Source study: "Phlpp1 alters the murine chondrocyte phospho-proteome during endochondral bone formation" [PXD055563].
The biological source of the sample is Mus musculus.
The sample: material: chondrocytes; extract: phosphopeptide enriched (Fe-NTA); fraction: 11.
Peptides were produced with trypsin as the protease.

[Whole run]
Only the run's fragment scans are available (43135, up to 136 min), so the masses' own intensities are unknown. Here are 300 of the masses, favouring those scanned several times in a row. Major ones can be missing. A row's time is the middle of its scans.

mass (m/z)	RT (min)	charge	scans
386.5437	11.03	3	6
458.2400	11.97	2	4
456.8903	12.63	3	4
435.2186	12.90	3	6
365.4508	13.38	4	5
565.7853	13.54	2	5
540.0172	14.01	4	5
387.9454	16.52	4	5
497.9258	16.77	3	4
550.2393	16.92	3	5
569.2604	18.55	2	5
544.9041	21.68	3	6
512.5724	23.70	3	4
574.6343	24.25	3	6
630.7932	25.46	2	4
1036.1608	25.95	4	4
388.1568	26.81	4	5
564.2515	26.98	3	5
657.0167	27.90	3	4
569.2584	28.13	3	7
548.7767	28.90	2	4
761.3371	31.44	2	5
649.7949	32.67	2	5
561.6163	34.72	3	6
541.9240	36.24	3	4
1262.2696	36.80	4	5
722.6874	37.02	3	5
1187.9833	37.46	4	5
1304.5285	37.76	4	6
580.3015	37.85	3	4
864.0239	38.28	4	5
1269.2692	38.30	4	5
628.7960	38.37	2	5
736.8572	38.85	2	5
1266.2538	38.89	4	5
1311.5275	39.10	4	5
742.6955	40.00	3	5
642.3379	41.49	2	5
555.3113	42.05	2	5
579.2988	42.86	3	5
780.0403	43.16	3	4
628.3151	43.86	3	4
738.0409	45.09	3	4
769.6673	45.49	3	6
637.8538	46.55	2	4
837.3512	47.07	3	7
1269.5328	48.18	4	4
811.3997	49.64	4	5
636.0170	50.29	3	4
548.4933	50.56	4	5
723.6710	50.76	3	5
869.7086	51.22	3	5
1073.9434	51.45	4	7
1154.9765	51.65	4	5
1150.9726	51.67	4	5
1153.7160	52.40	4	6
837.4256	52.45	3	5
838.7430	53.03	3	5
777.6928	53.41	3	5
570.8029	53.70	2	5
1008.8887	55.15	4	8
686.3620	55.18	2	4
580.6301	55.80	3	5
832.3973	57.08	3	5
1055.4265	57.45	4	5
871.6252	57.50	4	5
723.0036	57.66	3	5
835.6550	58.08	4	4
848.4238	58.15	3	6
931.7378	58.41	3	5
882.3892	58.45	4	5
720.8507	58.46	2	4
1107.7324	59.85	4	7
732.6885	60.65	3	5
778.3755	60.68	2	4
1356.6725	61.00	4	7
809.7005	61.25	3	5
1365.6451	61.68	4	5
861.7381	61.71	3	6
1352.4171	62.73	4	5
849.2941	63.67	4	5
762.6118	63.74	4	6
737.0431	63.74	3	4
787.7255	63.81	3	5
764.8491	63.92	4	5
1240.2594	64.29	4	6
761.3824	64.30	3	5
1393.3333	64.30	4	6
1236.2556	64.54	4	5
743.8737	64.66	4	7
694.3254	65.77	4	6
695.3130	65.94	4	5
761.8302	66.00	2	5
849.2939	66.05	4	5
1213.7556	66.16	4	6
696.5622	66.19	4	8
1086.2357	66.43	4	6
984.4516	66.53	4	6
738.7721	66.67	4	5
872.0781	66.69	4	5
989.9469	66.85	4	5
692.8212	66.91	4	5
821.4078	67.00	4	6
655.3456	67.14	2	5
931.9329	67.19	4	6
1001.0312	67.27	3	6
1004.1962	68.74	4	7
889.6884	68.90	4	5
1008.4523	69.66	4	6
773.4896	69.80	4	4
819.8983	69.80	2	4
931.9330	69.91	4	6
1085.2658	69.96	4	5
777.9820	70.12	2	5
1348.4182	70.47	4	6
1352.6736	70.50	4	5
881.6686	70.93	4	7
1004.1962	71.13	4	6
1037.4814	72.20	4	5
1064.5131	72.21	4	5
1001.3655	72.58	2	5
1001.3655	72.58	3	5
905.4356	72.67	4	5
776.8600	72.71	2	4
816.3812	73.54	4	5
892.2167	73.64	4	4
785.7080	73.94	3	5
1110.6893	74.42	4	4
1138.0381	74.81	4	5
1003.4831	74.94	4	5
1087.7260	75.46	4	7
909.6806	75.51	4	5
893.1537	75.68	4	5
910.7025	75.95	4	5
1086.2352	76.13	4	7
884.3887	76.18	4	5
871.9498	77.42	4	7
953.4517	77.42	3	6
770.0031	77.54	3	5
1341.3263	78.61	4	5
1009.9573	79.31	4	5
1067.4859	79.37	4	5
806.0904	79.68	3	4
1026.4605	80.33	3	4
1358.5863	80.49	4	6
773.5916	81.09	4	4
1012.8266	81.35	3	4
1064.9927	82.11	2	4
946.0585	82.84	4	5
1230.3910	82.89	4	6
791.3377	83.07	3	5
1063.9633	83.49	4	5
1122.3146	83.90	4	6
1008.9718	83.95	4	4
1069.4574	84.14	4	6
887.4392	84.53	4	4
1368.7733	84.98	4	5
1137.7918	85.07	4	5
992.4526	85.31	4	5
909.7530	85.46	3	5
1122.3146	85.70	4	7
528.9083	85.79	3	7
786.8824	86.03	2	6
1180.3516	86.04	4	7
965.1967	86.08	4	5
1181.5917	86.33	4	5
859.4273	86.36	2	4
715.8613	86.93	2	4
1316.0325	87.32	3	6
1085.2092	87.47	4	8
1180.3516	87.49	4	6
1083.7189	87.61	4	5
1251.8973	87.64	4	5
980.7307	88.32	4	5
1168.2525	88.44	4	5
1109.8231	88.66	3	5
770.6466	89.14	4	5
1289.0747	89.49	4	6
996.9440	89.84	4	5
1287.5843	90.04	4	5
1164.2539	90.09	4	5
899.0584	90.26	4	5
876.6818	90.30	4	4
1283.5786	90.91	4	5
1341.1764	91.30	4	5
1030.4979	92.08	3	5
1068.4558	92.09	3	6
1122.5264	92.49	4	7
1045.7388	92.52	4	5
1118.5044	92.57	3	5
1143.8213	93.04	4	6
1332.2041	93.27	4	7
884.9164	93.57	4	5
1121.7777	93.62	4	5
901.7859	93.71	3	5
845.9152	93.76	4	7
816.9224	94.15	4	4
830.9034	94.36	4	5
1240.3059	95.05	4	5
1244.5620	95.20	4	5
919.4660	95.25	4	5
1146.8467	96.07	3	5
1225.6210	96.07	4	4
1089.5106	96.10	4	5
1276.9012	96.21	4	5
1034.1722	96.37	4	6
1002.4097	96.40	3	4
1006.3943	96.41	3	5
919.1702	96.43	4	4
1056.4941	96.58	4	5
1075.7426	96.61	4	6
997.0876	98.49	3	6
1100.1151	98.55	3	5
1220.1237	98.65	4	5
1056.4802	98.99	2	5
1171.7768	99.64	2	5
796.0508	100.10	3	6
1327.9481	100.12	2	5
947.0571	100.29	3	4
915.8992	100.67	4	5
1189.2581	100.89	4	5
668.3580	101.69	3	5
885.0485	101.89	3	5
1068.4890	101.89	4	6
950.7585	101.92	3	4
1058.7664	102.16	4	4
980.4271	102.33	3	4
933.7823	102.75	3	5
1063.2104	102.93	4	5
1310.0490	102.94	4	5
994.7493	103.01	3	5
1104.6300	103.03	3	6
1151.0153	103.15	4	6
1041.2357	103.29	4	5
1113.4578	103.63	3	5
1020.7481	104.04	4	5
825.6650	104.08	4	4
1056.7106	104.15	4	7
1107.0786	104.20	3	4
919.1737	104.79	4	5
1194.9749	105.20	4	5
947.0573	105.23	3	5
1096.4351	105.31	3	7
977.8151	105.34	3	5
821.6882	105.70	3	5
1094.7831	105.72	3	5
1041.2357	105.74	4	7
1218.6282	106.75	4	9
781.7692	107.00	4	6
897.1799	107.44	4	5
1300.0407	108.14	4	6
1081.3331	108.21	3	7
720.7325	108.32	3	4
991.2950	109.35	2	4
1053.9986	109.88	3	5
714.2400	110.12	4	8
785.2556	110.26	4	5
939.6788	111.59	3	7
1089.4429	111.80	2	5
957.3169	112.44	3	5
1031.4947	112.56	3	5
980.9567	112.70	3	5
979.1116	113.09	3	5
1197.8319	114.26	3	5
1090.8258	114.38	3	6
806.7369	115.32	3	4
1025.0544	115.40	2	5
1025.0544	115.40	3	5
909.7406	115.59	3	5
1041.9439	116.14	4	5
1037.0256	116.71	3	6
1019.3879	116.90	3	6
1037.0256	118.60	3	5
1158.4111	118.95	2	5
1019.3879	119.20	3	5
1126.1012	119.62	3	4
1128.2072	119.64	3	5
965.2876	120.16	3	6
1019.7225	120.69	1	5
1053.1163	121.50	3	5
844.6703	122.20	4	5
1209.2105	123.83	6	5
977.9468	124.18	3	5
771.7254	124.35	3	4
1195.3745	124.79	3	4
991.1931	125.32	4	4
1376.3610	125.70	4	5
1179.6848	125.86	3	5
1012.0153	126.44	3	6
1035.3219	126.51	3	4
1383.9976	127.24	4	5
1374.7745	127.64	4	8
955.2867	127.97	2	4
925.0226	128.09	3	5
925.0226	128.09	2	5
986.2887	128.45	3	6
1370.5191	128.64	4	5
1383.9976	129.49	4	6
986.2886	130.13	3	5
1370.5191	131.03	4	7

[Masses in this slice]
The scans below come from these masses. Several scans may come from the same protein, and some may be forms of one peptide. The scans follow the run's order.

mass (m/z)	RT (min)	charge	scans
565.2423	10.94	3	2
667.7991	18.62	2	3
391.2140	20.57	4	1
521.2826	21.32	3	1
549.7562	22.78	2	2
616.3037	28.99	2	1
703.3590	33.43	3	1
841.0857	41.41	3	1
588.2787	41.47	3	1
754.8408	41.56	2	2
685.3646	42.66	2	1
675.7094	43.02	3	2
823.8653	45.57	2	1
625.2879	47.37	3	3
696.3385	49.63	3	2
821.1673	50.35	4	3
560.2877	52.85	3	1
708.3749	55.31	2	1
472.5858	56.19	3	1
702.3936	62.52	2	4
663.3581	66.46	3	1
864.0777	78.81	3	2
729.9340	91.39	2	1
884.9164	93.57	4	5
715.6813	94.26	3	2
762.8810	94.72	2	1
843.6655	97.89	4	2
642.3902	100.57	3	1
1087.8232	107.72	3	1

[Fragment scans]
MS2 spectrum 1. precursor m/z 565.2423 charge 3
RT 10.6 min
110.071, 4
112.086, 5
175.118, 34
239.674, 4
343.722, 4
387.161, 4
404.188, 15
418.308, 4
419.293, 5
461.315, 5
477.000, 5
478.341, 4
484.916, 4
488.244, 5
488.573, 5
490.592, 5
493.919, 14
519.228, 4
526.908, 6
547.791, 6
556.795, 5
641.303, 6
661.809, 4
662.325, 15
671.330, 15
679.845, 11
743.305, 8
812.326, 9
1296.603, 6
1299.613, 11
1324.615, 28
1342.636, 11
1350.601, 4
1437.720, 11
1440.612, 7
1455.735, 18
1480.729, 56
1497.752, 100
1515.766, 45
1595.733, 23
Best candidate: [TMTpro]-RS[Phospho]RS[Phospho]HSDNDR
P(correct): 85%
Competing matches: [TMTpro]-RS[Phospho]RSHS[Phospho]DNDR (prob. 15%)
Peak annotations, assuming the first: imm(H) (110.071); imm(R-NH3) (112.086); y(1) (175.118); b(3)-H3PO4^2+ (343.722); y(3)-NH3 (387.161); y(3) (404.188); b(1) (461.315); y(6) (743.305); y(7)-H3PO4 (812.326)

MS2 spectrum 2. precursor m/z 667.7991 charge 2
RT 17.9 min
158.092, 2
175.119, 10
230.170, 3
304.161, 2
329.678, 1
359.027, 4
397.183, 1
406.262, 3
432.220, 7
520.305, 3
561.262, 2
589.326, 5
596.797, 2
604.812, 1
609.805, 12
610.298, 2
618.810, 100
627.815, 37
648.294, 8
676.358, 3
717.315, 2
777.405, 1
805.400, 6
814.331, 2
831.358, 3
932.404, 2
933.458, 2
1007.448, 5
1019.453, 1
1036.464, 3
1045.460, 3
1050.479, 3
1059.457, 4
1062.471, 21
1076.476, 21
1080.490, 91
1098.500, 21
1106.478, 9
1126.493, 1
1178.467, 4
Best candidate: [TMTpro]-TNS[Phospho]SEQER
P(correct): 98%
Peak annotations: y(1)-NH3 (158.092); y(1) (175.119); y(2) (304.161); b(1) (406.262); y(3) (432.220); b(2) (520.305); y(4) (561.262); b(3)-H3PO4 (589.326); precursor-H3PO4^2+ (618.810); y(5) (648.294); b(4)-H3PO4 (676.358); y(6)-H3PO4 (717.315); b(5)-H3PO4 (805.400); y(7)-H3PO4 (831.358); b(6)-H3PO4 (933.458)

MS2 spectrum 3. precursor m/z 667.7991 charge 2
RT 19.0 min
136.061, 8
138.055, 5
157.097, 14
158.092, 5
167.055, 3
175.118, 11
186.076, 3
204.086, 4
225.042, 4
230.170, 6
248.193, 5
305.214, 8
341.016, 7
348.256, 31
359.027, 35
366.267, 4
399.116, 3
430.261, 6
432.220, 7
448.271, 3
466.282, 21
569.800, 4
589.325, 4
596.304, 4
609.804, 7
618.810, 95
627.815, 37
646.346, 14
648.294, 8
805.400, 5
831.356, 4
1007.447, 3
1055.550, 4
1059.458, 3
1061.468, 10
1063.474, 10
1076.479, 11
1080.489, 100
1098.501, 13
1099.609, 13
Same precursor as scan 2. Shared peaks include that scan's y(1), y(3) and y(5).
Best candidate: [TMTpro]-TNS[Phospho]SEQER
P(correct): 70%
Competing matches: [TMTpro]-T[Phospho]NSSEQER (prob. 25%)
Peak annotations, assuming the first: y(1)-NH3 (158.092); y(1) (175.118); tag ion (305.214); y(3) (432.220); b(3)-H3PO4 (589.325); precursor-H3PO4^2+ (618.810); y(5) (648.294); b(5)-H3PO4 (805.400); y(7)-H3PO4 (831.356)

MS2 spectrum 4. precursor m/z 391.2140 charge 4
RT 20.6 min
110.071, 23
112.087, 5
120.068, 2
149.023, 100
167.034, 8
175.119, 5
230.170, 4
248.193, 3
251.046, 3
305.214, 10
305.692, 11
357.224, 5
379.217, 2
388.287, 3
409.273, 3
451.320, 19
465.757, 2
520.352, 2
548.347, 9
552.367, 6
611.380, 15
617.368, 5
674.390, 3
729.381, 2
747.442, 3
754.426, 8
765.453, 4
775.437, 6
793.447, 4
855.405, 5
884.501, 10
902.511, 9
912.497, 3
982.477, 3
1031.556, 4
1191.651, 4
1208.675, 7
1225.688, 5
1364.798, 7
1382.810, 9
Best candidate: [TMTpro]-SRS[Phospho]ASHTK[TMTpro]
P(correct): 75%
Competing matches: [TMTpro]-SRSAS[Phospho]HTK[TMTpro] (prob. 15%); [TMTpro]-SRSASHT[Phospho]K[TMTpro] (prob. 5%)
Peak annotations, assuming the first: imm(H) (110.071); imm(R-NH3) (112.087); tag ion (305.214); y(1) (451.320); a(2) (520.352); b(2) (548.347); y(2) (552.367); b(3)-H3PO4 (617.368); b(5)-H3PO4 (775.437); b(5)-H2O (855.405); b(6)-H3PO4 (912.497)

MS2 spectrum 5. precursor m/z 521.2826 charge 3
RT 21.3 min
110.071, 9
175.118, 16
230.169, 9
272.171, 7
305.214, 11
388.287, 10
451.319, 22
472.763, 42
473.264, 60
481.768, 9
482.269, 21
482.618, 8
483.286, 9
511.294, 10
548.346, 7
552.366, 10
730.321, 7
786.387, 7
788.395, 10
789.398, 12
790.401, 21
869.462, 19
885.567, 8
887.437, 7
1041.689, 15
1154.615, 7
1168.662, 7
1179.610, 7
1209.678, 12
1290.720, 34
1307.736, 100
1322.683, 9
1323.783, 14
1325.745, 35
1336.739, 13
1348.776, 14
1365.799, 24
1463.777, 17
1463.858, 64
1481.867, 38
Best candidate: [TMTpro]-SRS[Phospho]ASHTK[TMTpro]
P(correct): 55%
Competing matches: [TMTpro]-SRSAS[Phospho]HTK[TMTpro] (prob. 25%); [TMTpro]-S[Phospho]RSASHTK[TMTpro] (prob. 5%)
Peak annotations, assuming the first: imm(H) (110.071); tag ion (305.214); y(1) (451.319); b(2) (548.346); y(2) (552.366); b(4) (786.387)

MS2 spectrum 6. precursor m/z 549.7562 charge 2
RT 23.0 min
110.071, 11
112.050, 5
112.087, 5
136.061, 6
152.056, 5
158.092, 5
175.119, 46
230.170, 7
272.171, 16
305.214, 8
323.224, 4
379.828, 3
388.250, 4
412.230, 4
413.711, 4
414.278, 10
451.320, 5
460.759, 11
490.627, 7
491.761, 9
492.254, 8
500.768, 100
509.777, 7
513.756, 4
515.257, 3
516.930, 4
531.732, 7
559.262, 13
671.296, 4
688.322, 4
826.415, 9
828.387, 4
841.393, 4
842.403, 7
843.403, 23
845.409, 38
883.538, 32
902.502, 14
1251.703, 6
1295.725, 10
Best candidate: none found

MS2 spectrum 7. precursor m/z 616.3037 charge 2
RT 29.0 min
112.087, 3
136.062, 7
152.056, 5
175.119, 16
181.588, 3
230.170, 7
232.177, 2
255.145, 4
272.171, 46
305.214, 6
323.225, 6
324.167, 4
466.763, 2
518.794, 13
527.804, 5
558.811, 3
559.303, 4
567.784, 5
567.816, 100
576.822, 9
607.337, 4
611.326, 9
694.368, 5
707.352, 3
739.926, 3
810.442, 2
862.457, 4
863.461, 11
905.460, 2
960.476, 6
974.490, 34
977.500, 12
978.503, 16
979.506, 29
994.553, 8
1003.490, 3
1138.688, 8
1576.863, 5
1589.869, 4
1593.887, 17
Best candidate: [TMTpro]-NTSSVS[Phospho]PR
P(correct): 99%
Peak annotations: imm(R-NH3) (112.087); y(1) (175.119); y(2)-NH3 (255.145); y(2) (272.171); tag ion (305.214); b(3) (607.337); b(4) (694.368); b(6)-H3PO4 (862.457)

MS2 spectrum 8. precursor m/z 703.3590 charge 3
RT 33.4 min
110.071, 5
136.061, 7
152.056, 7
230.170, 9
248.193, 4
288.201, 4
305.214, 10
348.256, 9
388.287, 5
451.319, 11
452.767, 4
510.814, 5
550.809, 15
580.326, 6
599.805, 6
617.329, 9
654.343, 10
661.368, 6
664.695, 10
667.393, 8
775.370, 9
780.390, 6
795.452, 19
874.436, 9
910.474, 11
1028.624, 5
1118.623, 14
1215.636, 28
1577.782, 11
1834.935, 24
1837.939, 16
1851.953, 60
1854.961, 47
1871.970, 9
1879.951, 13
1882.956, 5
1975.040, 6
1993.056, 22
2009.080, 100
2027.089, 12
Best candidate: [TMTpro]-RRS[Phospho]AEVDDGASEK[TMTpro]
P(correct): 90%
Peak annotations: tag ion (305.214); y(1) (451.319); b(7)-H3PO4^2+ (550.809); y(3) (667.393); b(12)-H3PO4^2+ (780.390); y(5) (795.452); y(6) (910.474); b(8)-H3PO4 (1215.636)

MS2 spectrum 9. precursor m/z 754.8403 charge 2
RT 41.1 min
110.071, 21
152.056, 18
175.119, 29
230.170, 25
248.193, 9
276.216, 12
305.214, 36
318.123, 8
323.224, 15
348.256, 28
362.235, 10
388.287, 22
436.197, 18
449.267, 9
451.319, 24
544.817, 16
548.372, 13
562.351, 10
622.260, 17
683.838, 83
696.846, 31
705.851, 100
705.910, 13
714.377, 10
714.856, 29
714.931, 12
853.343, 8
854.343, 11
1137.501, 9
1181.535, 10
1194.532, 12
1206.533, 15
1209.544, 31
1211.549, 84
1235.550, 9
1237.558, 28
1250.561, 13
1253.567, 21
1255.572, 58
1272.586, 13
Best candidate: [TMTpro]-GSLGTS[Phospho]GETC[Carbamidomethyl]R
P(correct): 60%
Competing matches: [TMTpro]-GSLGT[Phospho]SGETC[Carbamidomethyl]R (prob. 35%)
Peak annotations, assuming the first: y(1) (175.119); tag ion (305.214); y(2)-NH3 (318.123); b(1) (362.235); y(3) (436.197); b(2) (449.267); b(3) (562.351); y(5) (622.260); precursor-H3PO4^2+ (705.851)

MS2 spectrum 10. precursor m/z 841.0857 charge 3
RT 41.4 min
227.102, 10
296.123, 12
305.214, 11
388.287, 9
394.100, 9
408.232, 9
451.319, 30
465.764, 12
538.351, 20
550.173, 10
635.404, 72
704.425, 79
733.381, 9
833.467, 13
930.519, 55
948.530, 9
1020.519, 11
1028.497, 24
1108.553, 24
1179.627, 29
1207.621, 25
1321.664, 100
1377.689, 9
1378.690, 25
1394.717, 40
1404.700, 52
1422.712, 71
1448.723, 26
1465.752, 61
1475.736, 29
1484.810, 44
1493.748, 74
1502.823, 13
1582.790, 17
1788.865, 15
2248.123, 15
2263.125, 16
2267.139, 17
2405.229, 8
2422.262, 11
Best candidate: [TMTpro]-SREQSESVNTAPES[Phospho]PSK[TMTpro]
P(correct): 99%
Peak annotations: internal PE (227.102); tag ion (305.214); internal PES[Phospho] (394.100); y(1) (451.319); y(6)-H3PO4^2+ (465.764); y(2) (538.351); y(3) (635.404); y(4)-H3PO4 (704.425); y(5)-H3PO4 (833.467); y(6)-H3PO4 (930.519); y(6) (1028.497); b(7) (1108.553); a(8) (1179.627); b(8) (1207.621); b(9) (1321.664); a(10) (1394.717); b(10)-H2O (1404.700); b(10) (1422.712); a(11) (1465.752); b(11)-H2O (1475.736); b(11) (1493.748); b(14)-H3PO4 (1788.865)

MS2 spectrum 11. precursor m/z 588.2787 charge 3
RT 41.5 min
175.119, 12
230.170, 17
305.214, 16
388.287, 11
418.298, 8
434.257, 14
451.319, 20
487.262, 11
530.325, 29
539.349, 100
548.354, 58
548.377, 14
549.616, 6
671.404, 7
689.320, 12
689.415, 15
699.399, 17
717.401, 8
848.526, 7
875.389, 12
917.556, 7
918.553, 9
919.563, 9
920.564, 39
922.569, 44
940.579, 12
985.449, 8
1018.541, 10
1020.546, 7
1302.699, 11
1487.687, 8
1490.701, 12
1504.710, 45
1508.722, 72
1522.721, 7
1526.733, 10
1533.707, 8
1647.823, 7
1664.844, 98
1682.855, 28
Best candidate: [TMTpro]-LVTGDRNNS[Phospho]SC[Carbamidomethyl]R
P(correct): 35%
Competing matches: [TMTpro]-LVTGDRNNSS[Phospho]C[Carbamidomethyl]R (prob. 25%)
Peak annotations, assuming the first: y(1) (175.119); tag ion (305.214); b(1) (418.298); y(7)-H3PO4 (875.389)

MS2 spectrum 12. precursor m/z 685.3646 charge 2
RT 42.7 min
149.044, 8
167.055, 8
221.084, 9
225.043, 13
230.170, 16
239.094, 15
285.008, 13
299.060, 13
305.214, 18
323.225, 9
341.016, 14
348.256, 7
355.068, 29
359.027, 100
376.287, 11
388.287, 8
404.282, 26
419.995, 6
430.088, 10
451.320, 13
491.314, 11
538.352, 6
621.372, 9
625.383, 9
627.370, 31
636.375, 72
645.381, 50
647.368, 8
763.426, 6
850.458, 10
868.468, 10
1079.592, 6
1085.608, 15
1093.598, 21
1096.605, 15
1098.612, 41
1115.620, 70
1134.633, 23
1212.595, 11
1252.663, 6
Best candidate: [TMTpro]-VSSS[Phospho]SSK[TMTpro]
P(correct): 50%
Competing matches: [TMTpro]-VSS[Phospho]SSSK[TMTpro] (prob. 45%)
Peak annotations, assuming the first: tag ion (305.214); a(1) (376.287); b(1) (404.282); y(1) (451.320); b(2) (491.314); y(2) (538.352); y(3) (625.383); precursor-H3PO4^2+ (636.375); b(4)-H3PO4 (647.368); y(6)-H3PO4 (868.468)

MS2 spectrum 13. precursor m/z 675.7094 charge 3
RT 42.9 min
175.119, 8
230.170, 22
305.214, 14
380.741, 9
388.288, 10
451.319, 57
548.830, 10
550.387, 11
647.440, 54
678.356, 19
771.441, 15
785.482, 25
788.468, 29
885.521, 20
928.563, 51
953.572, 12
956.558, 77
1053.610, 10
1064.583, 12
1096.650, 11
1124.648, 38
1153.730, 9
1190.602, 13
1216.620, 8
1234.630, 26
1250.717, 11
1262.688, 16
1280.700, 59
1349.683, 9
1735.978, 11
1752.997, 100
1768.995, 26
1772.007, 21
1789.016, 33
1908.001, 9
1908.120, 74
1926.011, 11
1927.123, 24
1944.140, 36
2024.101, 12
Best candidate: [TMTpro]-RAQQPAPASS[Phospho]PVK[TMTpro]
P(correct): 90%
Competing matches: [TMTpro]-RAQQPAPAS[Phospho]SPVK[TMTpro] (prob. 10%)
Peak annotations, assuming the first: tag ion (305.214); y(1) (451.319); y(2) (550.387); y(3) (647.440); b(4)-NH3 (771.441); b(4) (788.468); b(5) (885.521); a(6) (928.563); b(6) (956.558); b(7) (1053.610); a(8) (1096.650); b(8) (1124.648); b(10)-H3PO4 (1280.700)

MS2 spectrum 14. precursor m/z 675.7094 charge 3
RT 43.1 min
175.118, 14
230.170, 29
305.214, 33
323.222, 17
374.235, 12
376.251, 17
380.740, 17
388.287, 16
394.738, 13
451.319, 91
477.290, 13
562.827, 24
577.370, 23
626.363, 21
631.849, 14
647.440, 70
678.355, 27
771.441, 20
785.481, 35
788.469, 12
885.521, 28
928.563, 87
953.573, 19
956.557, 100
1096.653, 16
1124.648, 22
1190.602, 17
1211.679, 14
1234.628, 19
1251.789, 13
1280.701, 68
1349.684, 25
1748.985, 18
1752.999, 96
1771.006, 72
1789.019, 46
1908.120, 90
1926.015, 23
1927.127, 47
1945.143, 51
Same precursor as scan 13 and at about the same time. The peaks in common include that scan's b(4), b(5), b(6), b(8), y(1) and y(3).
Best candidate: [TMTpro]-RAQQPAPASS[Phospho]PVK[TMTpro]
P(correct): 98%
Peak annotations: tag ion (305.214); b(4)^2+ (394.738); y(1) (451.319); b(8)^2+ (562.827); y(3) (647.440); b(4)-NH3 (771.441); b(4) (788.469); b(5) (885.521); a(6) (928.563); b(6) (956.557); a(8) (1096.653); b(8) (1124.648); b(9) (1211.679); b(10)-H3PO4 (1280.701)

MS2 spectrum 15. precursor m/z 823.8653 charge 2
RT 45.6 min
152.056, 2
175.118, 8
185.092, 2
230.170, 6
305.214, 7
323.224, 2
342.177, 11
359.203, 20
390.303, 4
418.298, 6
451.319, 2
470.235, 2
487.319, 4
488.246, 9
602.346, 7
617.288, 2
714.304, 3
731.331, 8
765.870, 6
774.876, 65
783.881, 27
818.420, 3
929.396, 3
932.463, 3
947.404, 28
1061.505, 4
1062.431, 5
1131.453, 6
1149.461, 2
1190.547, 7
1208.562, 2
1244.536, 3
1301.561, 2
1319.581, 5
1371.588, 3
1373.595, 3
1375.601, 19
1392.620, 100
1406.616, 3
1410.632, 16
Best candidate: [TMTpro]-LS[Phospho]DSENEEPSR
P(correct): 99%
Peak annotations: y(1) (175.118); internal PS (185.092); tag ion (305.214); y(3)-NH3 (342.177); y(3) (359.203); a(1) (390.303); b(1) (418.298); y(4)-H2O (470.235); b(2)-H3PO4 (487.319); y(4) (488.246); b(3)-H3PO4 (602.346); y(5) (617.288); y(6)-NH3 (714.304); y(6) (731.331); precursor-H3PO4^2+ (774.876); b(5)-H3PO4 (818.420); y(8)-H2O (929.396); b(6)-H3PO4 (932.463); y(8) (947.404); b(7)-H3PO4 (1061.505); y(9) (1062.431); y(10)-H3PO4 (1131.453); b(8)-H3PO4 (1190.547)

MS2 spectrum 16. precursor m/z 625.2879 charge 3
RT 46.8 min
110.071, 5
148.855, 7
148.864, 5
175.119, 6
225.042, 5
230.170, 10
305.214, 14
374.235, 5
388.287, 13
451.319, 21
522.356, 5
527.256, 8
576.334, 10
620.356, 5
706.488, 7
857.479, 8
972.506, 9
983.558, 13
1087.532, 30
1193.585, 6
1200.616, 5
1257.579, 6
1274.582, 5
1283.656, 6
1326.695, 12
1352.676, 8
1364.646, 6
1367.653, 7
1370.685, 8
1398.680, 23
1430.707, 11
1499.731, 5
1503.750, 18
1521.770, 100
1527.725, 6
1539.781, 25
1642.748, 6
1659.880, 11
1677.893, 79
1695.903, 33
Best candidate: [TMTpro]-S[Phospho]HS[Phospho]DNDRFK[TMTpro]
P(correct): 90%
Peak annotations: imm(H) (110.071); tag ion (305.214); y(1) (451.319); y(5) (983.558)

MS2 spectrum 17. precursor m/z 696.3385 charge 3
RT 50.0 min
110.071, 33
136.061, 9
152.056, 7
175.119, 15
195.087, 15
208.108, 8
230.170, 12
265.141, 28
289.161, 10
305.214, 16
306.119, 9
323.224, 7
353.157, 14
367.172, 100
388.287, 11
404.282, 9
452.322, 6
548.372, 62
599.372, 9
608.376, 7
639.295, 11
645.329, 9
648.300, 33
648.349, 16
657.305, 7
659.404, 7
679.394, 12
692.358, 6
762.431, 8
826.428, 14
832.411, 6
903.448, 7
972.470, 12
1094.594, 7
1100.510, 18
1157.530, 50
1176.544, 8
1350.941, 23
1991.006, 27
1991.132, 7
Best candidate: [TMTpro]-VTSSM[Oxidation]SS[Phospho]PSM[Oxidation]QPK[TMTpro]
P(correct): 60%
Competing matches: [TMTpro]-VTSSM[Oxidation]S[Phospho]SPSM[Oxidation]QPK[TMTpro] (prob. 20%); [TMTpro]-VTSSM[Oxidation]SSPS[Phospho]M[Oxidation]QPK[TMTpro] (prob. 15%)
Peak annotations, assuming the first: tag ion (305.214); b(1) (404.282); y(2) (548.372); y(3)-NH3 (659.404); b(4) (679.394); b(5)-CH4SO (762.431); b(5) (826.428); y(7)-NH3 (1157.530)

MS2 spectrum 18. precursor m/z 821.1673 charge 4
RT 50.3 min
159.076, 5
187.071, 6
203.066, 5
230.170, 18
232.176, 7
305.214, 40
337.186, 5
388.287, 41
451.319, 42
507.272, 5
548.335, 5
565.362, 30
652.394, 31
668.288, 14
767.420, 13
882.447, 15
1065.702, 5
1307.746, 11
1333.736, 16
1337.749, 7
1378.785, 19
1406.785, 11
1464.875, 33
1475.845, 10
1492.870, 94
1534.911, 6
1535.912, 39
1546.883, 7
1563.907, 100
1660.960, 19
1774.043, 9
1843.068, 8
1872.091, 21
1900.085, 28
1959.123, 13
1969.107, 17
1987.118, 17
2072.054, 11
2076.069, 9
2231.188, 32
Best candidate: [TMTpro]-K[TMTpro]TARPNSEAPLS[Phospho]GSEDADDSNK[TMTpro]
P(correct): 65%
Competing matches: [TMTpro]-K[TMTpro]TARPNSEAPLSGS[Phospho]EDADDSNK[TMTpro] (prob. 35%)
Peak annotations, assuming the first: internal DA-CO (159.076); internal DA (187.071); internal DS (203.066); tag ion (305.214); y(1) (451.319); y(2)-NH3 (548.335); y(2) (565.362); y(3) (652.394); y(4) (767.420); y(5) (882.447); b(4) (1065.702); a(8) (1464.875); b(8)-NH3 (1475.845); b(8) (1492.870); a(9) (1535.912); b(9)-NH3 (1546.883); b(9) (1563.907); b(10) (1660.960); b(11) (1774.043); b(12)-H3PO4 (1843.068); b(13)-H3PO4 (1900.085); b(14)-H3PO4 (1987.118); b(16)-H3PO4 (2231.188)

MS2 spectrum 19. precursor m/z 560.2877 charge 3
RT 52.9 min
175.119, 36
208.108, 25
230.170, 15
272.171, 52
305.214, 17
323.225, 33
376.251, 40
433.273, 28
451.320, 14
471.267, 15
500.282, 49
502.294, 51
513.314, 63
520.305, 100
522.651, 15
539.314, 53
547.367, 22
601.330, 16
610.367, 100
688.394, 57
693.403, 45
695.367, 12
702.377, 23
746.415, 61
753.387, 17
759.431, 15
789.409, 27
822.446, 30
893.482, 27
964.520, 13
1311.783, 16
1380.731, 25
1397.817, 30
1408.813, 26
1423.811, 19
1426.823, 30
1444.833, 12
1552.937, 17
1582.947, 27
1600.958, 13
Best candidate: [TMTpro]-GASPAAET[Phospho]PPLQR
P(correct): 98%
Peak annotations: y(1) (175.119); tag ion (305.214); b(2) (433.273); b(3)-H2O (502.294); y(4) (513.314); b(3) (520.305); y(5) (610.367); b(5) (688.394); y(6)-H3PO4 (693.403); b(6) (759.431); y(7)-H3PO4 (822.446); y(8)-H3PO4 (893.482); y(9)-H3PO4 (964.520)

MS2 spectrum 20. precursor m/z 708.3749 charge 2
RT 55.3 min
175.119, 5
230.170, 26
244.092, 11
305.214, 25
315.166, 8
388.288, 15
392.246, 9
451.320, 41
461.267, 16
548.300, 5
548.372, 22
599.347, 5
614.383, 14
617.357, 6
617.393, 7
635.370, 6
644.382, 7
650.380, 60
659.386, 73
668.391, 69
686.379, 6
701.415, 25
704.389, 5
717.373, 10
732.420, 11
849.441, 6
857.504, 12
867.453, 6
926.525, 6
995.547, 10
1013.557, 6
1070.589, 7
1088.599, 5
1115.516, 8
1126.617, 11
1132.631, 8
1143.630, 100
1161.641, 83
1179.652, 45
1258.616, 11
Best candidate: [TMTpro]-SS[Phospho]GVSYK[TMTpro]
P(correct): 98%
Peak annotations: tag ion (305.214); b(1) (392.246); y(1) (451.320); b(2)-H3PO4 (461.267); y(2) (614.383); b(4)-H3PO4 (617.357); precursor-H3PO4^2+ (659.386); y(3) (701.415); b(5)-H3PO4 (704.389); y(5) (857.504); b(6)-H3PO4 (867.453); y(6)-H3PO4 (926.525)

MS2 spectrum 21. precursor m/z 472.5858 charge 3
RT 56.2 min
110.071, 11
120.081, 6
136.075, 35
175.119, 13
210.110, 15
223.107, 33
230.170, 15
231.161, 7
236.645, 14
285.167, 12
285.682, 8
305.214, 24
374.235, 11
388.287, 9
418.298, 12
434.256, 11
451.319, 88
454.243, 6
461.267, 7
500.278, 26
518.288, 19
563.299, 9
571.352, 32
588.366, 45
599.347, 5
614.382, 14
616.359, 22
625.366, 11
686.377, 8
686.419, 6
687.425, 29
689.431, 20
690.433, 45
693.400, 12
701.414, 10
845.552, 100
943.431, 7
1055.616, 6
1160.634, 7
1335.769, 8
Same neutral mass as scan 20, in a different charge state. A modification may sit on another residue here, which would move the fragments between the two sites. Recurring here: scan 20's y(1), y(2) and y(3).
Best candidate: [TMTpro]-S[Phospho]SGVSYK[TMTpro]
P(correct): 65%
Competing matches: [TMTpro]-SS[Phospho]GVSYK[TMTpro] (prob. 35%)
Peak annotations, assuming the first: imm(Y) (136.075); tag ion (305.214); y(1) (451.319); b(2)-H3PO4 (461.267); b(3)-H3PO4 (518.288); y(2) (614.382); y(3) (701.414)

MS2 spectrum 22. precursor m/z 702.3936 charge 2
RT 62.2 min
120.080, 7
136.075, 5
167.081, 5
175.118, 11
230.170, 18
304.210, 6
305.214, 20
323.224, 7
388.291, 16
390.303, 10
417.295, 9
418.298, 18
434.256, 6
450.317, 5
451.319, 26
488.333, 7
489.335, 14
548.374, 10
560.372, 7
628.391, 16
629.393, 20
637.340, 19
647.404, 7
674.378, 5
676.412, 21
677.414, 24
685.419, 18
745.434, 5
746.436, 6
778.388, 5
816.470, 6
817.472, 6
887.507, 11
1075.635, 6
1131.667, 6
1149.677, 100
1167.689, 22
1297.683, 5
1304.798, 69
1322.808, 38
Best candidate: [TMTpro]-LAAS[Phospho]PEK[TMTpro]
P(correct): 99%
Peak annotations: tag ion (305.214); a(1) (390.303); b(1) (418.298); y(1) (451.319); b(2) (489.335); b(3) (560.372); b(4)-H3PO4 (629.393); y(3) (677.414); y(4)-H3PO4 (746.436); y(5)-H3PO4 (817.472)

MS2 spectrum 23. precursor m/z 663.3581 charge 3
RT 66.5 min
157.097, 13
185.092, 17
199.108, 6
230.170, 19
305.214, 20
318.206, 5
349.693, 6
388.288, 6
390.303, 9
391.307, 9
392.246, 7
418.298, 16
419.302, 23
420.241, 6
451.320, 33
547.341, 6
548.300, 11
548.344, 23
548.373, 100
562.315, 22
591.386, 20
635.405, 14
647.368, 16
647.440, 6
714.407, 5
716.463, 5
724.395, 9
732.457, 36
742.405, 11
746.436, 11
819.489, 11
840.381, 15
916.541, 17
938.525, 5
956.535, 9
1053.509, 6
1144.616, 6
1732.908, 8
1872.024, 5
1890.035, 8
Best candidate: [TMTpro]-STS[Phospho]PTLTPSPSPK[TMTpro]
P(correct): 85%
Competing matches: [TMTpro]-ST[Phospho]SPTLTPSPSPK[TMTpro] (prob. 10%)
Peak annotations, assuming the first: internal PS-CO (157.097); internal PS (185.092); internal PT (199.108); tag ion (305.214); y(3)^2+ (318.206); b(1) (392.246); y(1) (451.320); y(2) (548.373); b(3)-H3PO4 (562.315); y(3) (635.405); y(4) (732.457); y(5) (819.489); b(5)-H2O (840.381); y(6) (916.541)

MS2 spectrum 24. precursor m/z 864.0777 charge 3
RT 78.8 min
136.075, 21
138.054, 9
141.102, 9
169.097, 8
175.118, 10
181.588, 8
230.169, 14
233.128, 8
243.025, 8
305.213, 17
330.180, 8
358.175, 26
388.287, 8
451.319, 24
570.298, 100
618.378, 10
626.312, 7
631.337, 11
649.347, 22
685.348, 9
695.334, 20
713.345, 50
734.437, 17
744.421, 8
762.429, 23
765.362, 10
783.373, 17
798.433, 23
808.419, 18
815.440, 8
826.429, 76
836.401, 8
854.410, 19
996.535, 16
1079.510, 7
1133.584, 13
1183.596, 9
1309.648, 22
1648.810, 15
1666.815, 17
Best candidate: [TMTpro]-SM[Oxidation]SSIPPYPASSLAGSS[Phospho]PPGSGR
P(correct): 70%
Competing matches: [TMTpro]-SM[Oxidation]SSIPPYPASSLAGS[Phospho]SPPGSGR (prob. 15%)
Peak annotations, assuming the first: imm(Y) (136.075); internal PA-CO (141.102); internal PA (169.097); y(1) (175.118); tag ion (305.213); internal PPY (358.175); y(6) (570.298); b(3) (626.312); b(4)-CH4SO (649.347); a(4) (685.348); b(4)-H2O (695.334); b(4) (713.345); b(5)-CH4SO (762.429); y(9)-H3PO4 (783.373); a(5) (798.433); b(5)-H2O (808.419); b(5) (826.429); y(10)-H3PO4 (854.410); b(8) (1183.596); y(15)-H3PO4 (1309.648); y(18)-H3PO4 (1666.815)

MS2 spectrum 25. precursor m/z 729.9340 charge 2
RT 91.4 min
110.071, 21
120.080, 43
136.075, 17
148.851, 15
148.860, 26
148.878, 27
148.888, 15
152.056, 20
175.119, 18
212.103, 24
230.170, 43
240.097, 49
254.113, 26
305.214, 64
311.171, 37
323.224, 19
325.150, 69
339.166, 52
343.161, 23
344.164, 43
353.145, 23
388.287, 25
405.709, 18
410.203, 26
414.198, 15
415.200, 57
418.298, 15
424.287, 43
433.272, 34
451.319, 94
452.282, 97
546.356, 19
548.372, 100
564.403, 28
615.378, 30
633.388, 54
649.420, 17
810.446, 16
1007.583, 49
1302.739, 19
Best candidate: [TMTpro]-FPFNTPK[TMTpro]
P(correct): 99%
Peak annotations: imm(F) (120.080); tag ion (305.214); a(1) (424.287); y(1) (451.319); b(1) (452.282); y(2) (548.372); y(3) (649.420); b(4) (810.446); y(6) (1007.583)

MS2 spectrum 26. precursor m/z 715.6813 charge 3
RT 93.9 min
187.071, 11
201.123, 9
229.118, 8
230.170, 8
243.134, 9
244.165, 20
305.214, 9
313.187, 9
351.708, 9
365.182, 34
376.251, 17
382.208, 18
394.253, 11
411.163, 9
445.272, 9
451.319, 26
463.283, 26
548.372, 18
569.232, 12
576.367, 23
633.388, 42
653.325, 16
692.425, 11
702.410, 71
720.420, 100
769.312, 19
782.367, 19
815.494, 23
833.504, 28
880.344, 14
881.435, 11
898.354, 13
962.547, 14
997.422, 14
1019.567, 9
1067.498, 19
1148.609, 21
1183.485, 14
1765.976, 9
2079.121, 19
Best candidate: [TMTpro]-SLQSLEASLHAMES[Phospho]TR picked at isotope +1
P(correct): 15%
Competing matches: [TMTpro]-SLQSLEAS[Phospho]LHAMESTR picked at isotope +1 (prob. 10%)
Peak annotations, assuming the first: tag ion (305.214); b(3) (633.388); a(4) (692.425); b(4)-H2O (702.410); b(4) (720.420); b(5)-H2O (815.494); b(5) (833.504); b(6) (962.547)

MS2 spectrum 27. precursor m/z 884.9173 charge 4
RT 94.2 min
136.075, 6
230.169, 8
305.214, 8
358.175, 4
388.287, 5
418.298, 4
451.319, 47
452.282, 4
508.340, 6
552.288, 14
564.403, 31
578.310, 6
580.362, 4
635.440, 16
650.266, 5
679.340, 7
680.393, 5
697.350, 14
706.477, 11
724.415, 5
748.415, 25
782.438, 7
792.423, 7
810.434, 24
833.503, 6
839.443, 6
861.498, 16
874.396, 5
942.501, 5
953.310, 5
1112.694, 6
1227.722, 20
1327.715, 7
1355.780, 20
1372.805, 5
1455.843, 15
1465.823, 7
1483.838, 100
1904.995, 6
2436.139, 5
Best candidate: [TMTpro]-TGDLGIPPNPEDRS[Phospho]PSPEPIY[Phospho]N[Deamidated]SEGK[TMTpro] picked at isotope +1
P(correct): 80%
Peak annotations: imm(Y) (136.075); tag ion (305.214); y(1) (451.319); y(2) (508.340); b(3) (578.310); y(4) (724.415); b(5) (748.415); a(6) (833.503); y(5) (839.443); b(6) (861.498)

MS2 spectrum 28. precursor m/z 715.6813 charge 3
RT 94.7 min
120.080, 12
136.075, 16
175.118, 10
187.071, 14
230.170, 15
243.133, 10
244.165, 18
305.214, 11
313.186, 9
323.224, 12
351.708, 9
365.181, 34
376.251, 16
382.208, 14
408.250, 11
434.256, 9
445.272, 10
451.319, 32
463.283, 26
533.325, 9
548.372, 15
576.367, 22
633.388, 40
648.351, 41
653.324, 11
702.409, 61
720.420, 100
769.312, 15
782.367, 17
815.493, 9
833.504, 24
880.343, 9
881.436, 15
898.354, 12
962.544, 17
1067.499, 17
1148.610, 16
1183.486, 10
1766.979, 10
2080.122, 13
Best candidate: [TMTpro]-SLQSLEAS[Phospho]LHAMESTR picked at isotope +1
P(correct): 25%
Competing matches: [TMTpro]-SLQSLEASLHAMES[Phospho]TR picked at isotope +1 (prob. 15%); [TMTpro]-SLQSLEASLHAMEST[Phospho]R picked at isotope +1 (prob. 10%)
Peak annotations, assuming the first: y(1) (175.118); tag ion (305.214); b(3) (633.388); b(4)-H2O (702.409); b(4) (720.420); b(5)-H2O (815.493); b(5) (833.504); b(6) (962.544)

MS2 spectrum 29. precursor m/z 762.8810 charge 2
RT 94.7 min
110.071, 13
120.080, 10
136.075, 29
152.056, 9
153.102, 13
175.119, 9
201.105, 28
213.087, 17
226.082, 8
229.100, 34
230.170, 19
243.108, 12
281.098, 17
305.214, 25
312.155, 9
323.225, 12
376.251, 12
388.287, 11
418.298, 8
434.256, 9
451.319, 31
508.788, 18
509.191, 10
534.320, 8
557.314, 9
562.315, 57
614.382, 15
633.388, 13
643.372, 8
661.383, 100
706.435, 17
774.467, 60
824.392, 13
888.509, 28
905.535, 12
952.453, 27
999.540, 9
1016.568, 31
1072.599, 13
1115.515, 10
Best candidate: [TMTpro]-AGEVINQPMMM
P(correct): 99%
Peak annotations: internal PM-CO (201.105); internal PM (229.100); internal NQ (243.108); y(2) (281.098); tag ion (305.214); b(1) (376.251); y(4) (509.191); a(3) (534.320); b(3) (562.315); a(4) (633.388); b(4)-H2O (643.372); b(4) (661.383); b(5) (774.467); b(6) (888.509); b(7)-NH3 (999.540); b(7) (1016.568)

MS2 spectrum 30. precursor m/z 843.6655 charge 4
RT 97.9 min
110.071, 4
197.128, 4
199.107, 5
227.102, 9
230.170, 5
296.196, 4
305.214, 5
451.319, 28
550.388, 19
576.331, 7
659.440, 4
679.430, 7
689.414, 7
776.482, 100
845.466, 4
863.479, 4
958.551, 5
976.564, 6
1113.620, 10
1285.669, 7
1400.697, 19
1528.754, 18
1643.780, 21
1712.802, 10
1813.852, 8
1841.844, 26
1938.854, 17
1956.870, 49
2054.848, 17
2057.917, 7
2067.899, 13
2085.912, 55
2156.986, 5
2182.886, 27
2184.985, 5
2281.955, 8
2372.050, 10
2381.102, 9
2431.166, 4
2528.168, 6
Best candidate: [TMTpro]-AEALSSLHGDDQDS[Phospho]EDEVLTVPEVK[TMTpro]
P(correct): 98%
Peak annotations: imm(H) (110.071); internal VP (197.128); internal PE-CO (199.107); internal PE (227.102); tag ion (305.214); y(1) (451.319); y(2) (550.388); b(3) (576.331); y(3) (679.430); b(4) (689.414); y(4) (776.482); b(6)-H2O (845.466); b(6) (863.479); b(7)-H2O (958.551); b(7) (976.564); b(8) (1113.620); b(10) (1285.669); b(11) (1400.697); b(12) (1528.754); b(13) (1643.780); b(14)-H3PO4 (1712.802); b(15)-H3PO4 (1841.844); b(16)-H3PO4 (1956.870); b(16) (2054.848); b(17)-H3PO4 (2085.912); b(18)-H3PO4 (2184.985)

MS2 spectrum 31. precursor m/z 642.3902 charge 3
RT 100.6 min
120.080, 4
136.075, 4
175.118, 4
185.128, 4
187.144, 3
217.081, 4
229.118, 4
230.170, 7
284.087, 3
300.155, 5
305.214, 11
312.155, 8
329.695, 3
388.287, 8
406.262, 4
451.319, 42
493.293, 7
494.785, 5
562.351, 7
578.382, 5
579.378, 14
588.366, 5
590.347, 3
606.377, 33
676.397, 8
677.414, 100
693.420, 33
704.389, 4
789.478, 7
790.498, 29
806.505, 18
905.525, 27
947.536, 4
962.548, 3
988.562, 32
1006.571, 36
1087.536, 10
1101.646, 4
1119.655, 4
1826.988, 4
Best candidate: [TMTpro]-TSIAIDTIINQK[TMTpro]
P(correct): 99%
Peak annotations: internal IA (185.128); internal DT (217.081); internal ID (229.118); internal AID (300.155); tag ion (305.214); b(1) (406.262); y(1) (451.319); b(2) (493.293); y(2)-NH3 (562.351); a(3) (578.382); y(2) (579.378); b(3)-H2O (588.366); b(3) (606.377); y(3)-NH3 (676.397); b(4) (677.414); y(3) (693.420); y(4)-NH3 (789.478); b(5) (790.498); y(4) (806.505); b(6) (905.525); b(7)-H2O (988.562); b(7) (1006.571); b(8)-H2O (1101.646); b(8) (1119.655)

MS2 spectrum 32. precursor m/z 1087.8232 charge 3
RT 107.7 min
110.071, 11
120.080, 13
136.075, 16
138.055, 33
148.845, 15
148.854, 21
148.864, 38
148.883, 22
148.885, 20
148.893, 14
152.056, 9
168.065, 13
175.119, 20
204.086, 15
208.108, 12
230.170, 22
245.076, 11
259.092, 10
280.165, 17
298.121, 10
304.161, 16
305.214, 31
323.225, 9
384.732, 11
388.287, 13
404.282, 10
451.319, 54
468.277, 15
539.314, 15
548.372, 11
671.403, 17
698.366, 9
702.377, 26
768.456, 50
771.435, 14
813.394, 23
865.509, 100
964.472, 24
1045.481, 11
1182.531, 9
Best candidate: [TMTpro]-YAYFN[Deamidated]GC[Carbamidomethyl]S[Phospho]S[Phospho]PTAPLSPMSPPGYK[TMTpro]
P(correct): 75%
Peak annotations: imm(F) (120.080); imm(Y) (136.075); tag ion (305.214); y(4)^2+ (384.732); y(1) (451.319); b(1) (468.277); b(2) (539.314); y(3) (671.403); b(3) (702.377); y(4) (768.456); y(5) (865.509); b(5) (964.472)

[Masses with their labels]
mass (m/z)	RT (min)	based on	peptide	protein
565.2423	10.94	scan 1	[TMTpro]-RS[Phospho]RS[Phospho]HSDNDR (site uncertain)	Srsf10
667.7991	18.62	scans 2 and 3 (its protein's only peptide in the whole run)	[TMTpro]-TNS[Phospho]SEQER	Wdr37 (rests on one peptide)
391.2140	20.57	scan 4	[TMTpro]-SRS[Phospho]ASHTK[TMTpro] (site uncertain)	Srsf10
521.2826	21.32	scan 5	[TMTpro]-SRS[Phospho]ASHTK[TMTpro] (site uncertain)	Srsf10
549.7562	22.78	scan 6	unassigned	-
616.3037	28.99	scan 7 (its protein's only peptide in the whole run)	[TMTpro]-NTSSVS[Phospho]PR	Ebf3 (rests on one peptide)
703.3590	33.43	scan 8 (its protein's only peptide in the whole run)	[TMTpro]-RRS[Phospho]AEVDDGASEK[TMTpro]	Heatr5a (rests on one peptide)
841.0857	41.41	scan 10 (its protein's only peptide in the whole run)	[TMTpro]-SREQSESVNTAPES[Phospho]PSK[TMTpro]	Brap (rests on one peptide)
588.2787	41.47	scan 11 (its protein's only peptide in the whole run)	[TMTpro]-LVTGDRNNS[Phospho]SC[Carbamidomethyl]R (only a guess)	Gja1, if the peptide is right (rests on one peptide)
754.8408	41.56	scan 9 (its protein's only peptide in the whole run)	[TMTpro]-GSLGTS[Phospho]GETC[Carbamidomethyl]R (site uncertain)	Hspg2 (rests on one peptide)
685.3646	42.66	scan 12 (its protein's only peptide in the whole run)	[TMTpro]-VSSS[Phospho]SSK[TMTpro] (site uncertain)	a variant or close relative of Srsf4 (rests on one peptide)
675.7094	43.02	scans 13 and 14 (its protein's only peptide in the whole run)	[TMTpro]-RAQQPAPASS[Phospho]PVK[TMTpro]	Mrtfa (rests on one peptide)
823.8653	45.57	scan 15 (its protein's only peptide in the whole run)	[TMTpro]-LS[Phospho]DSENEEPSR	Rnf169 (rests on one peptide)
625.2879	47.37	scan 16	[TMTpro]-S[Phospho]HS[Phospho]DNDRFK[TMTpro]	Srsf10
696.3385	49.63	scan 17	[TMTpro]-VTSSM[Oxidation]SS[Phospho]PSM[Oxidation]QPK[TMTpro] (site uncertain)	Ppfia1
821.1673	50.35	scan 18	[TMTpro]-K[TMTpro]TARPNSEAPLS[Phospho]GSEDADDSNK[TMTpro] (site uncertain)	Eif5b
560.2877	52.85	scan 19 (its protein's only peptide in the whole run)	[TMTpro]-GASPAAET[Phospho]PPLQR	Eps8l1 (rests on one peptide)
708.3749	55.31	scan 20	[TMTpro]-SS[Phospho]GVSYK[TMTpro]	Igf2r
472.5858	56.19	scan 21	[TMTpro]-S[Phospho]SGVSYK[TMTpro] (site uncertain)	Igf2r
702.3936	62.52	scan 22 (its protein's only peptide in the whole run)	[TMTpro]-LAAS[Phospho]PEK[TMTpro]	Tbx15 (or a close relative) (rests on one peptide)
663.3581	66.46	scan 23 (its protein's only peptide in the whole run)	[TMTpro]-STS[Phospho]PTLTPSPSPK[TMTpro] (site uncertain)	Anks6 (rests on one peptide)
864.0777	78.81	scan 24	[TMTpro]-SM[Oxidation]SSIPPYPASSLAGSS[Phospho]PPGSGR (site uncertain)	Ppfia1
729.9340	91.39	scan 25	[TMTpro]-FPFNTPK[TMTpro]	Asns
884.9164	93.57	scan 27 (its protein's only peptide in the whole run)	[TMTpro]-TGDLGIPPNPEDRS[Phospho]PSPEPIY[Phospho]N[Deamidated]SEGK[TMTpro] picked at isotope +1 (uncertain)	Sf1, if the peptide is right (rests on one peptide)
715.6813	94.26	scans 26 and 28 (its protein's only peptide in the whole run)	[TMTpro]-SLQSLEAS[Phospho]LHAMESTR picked at isotope +1 (only a guess)	Smc3, if the peptide is right (rests on one peptide)
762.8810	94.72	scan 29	[TMTpro]-AGEVINQPMMM	Vcl
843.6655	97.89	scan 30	[TMTpro]-AEALSSLHGDDQDS[Phospho]EDEVLTVPEVK[TMTpro]	Igf2r
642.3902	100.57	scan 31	[TMTpro]-TSIAIDTIINQK[TMTpro]	Atp5f1a
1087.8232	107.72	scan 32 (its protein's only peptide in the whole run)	[TMTpro]-YAYFN[Deamidated]GC[Carbamidomethyl]S[Phospho]S[Phospho]PTAPLSPMSPPGYK[TMTpro] (uncertain)	Gja1, if the peptide is right (rests on one peptide)

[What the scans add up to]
- Scans 1, 4, 5 and 16: 3 peptides of Serine/arginine-rich splicing factor 10 (Srsf10, Q9R0U0). These scans cover residues 155-166 and 197-204 of its 262 residues.
- Scans 17 and 24: 2 peptides of Liprin-alpha 1 (Ppfia1, B8QI33). These scans cover residues 701-723 and 1231-1243 of its 1267 residues.
- Scans 20, 21 and 30: 2 peptides of Cation-independent mannose-6-phosphate receptor (Igf2r, Q07113). These scans cover residues 2336-2342 and 2388-2412 of its 2483 residues.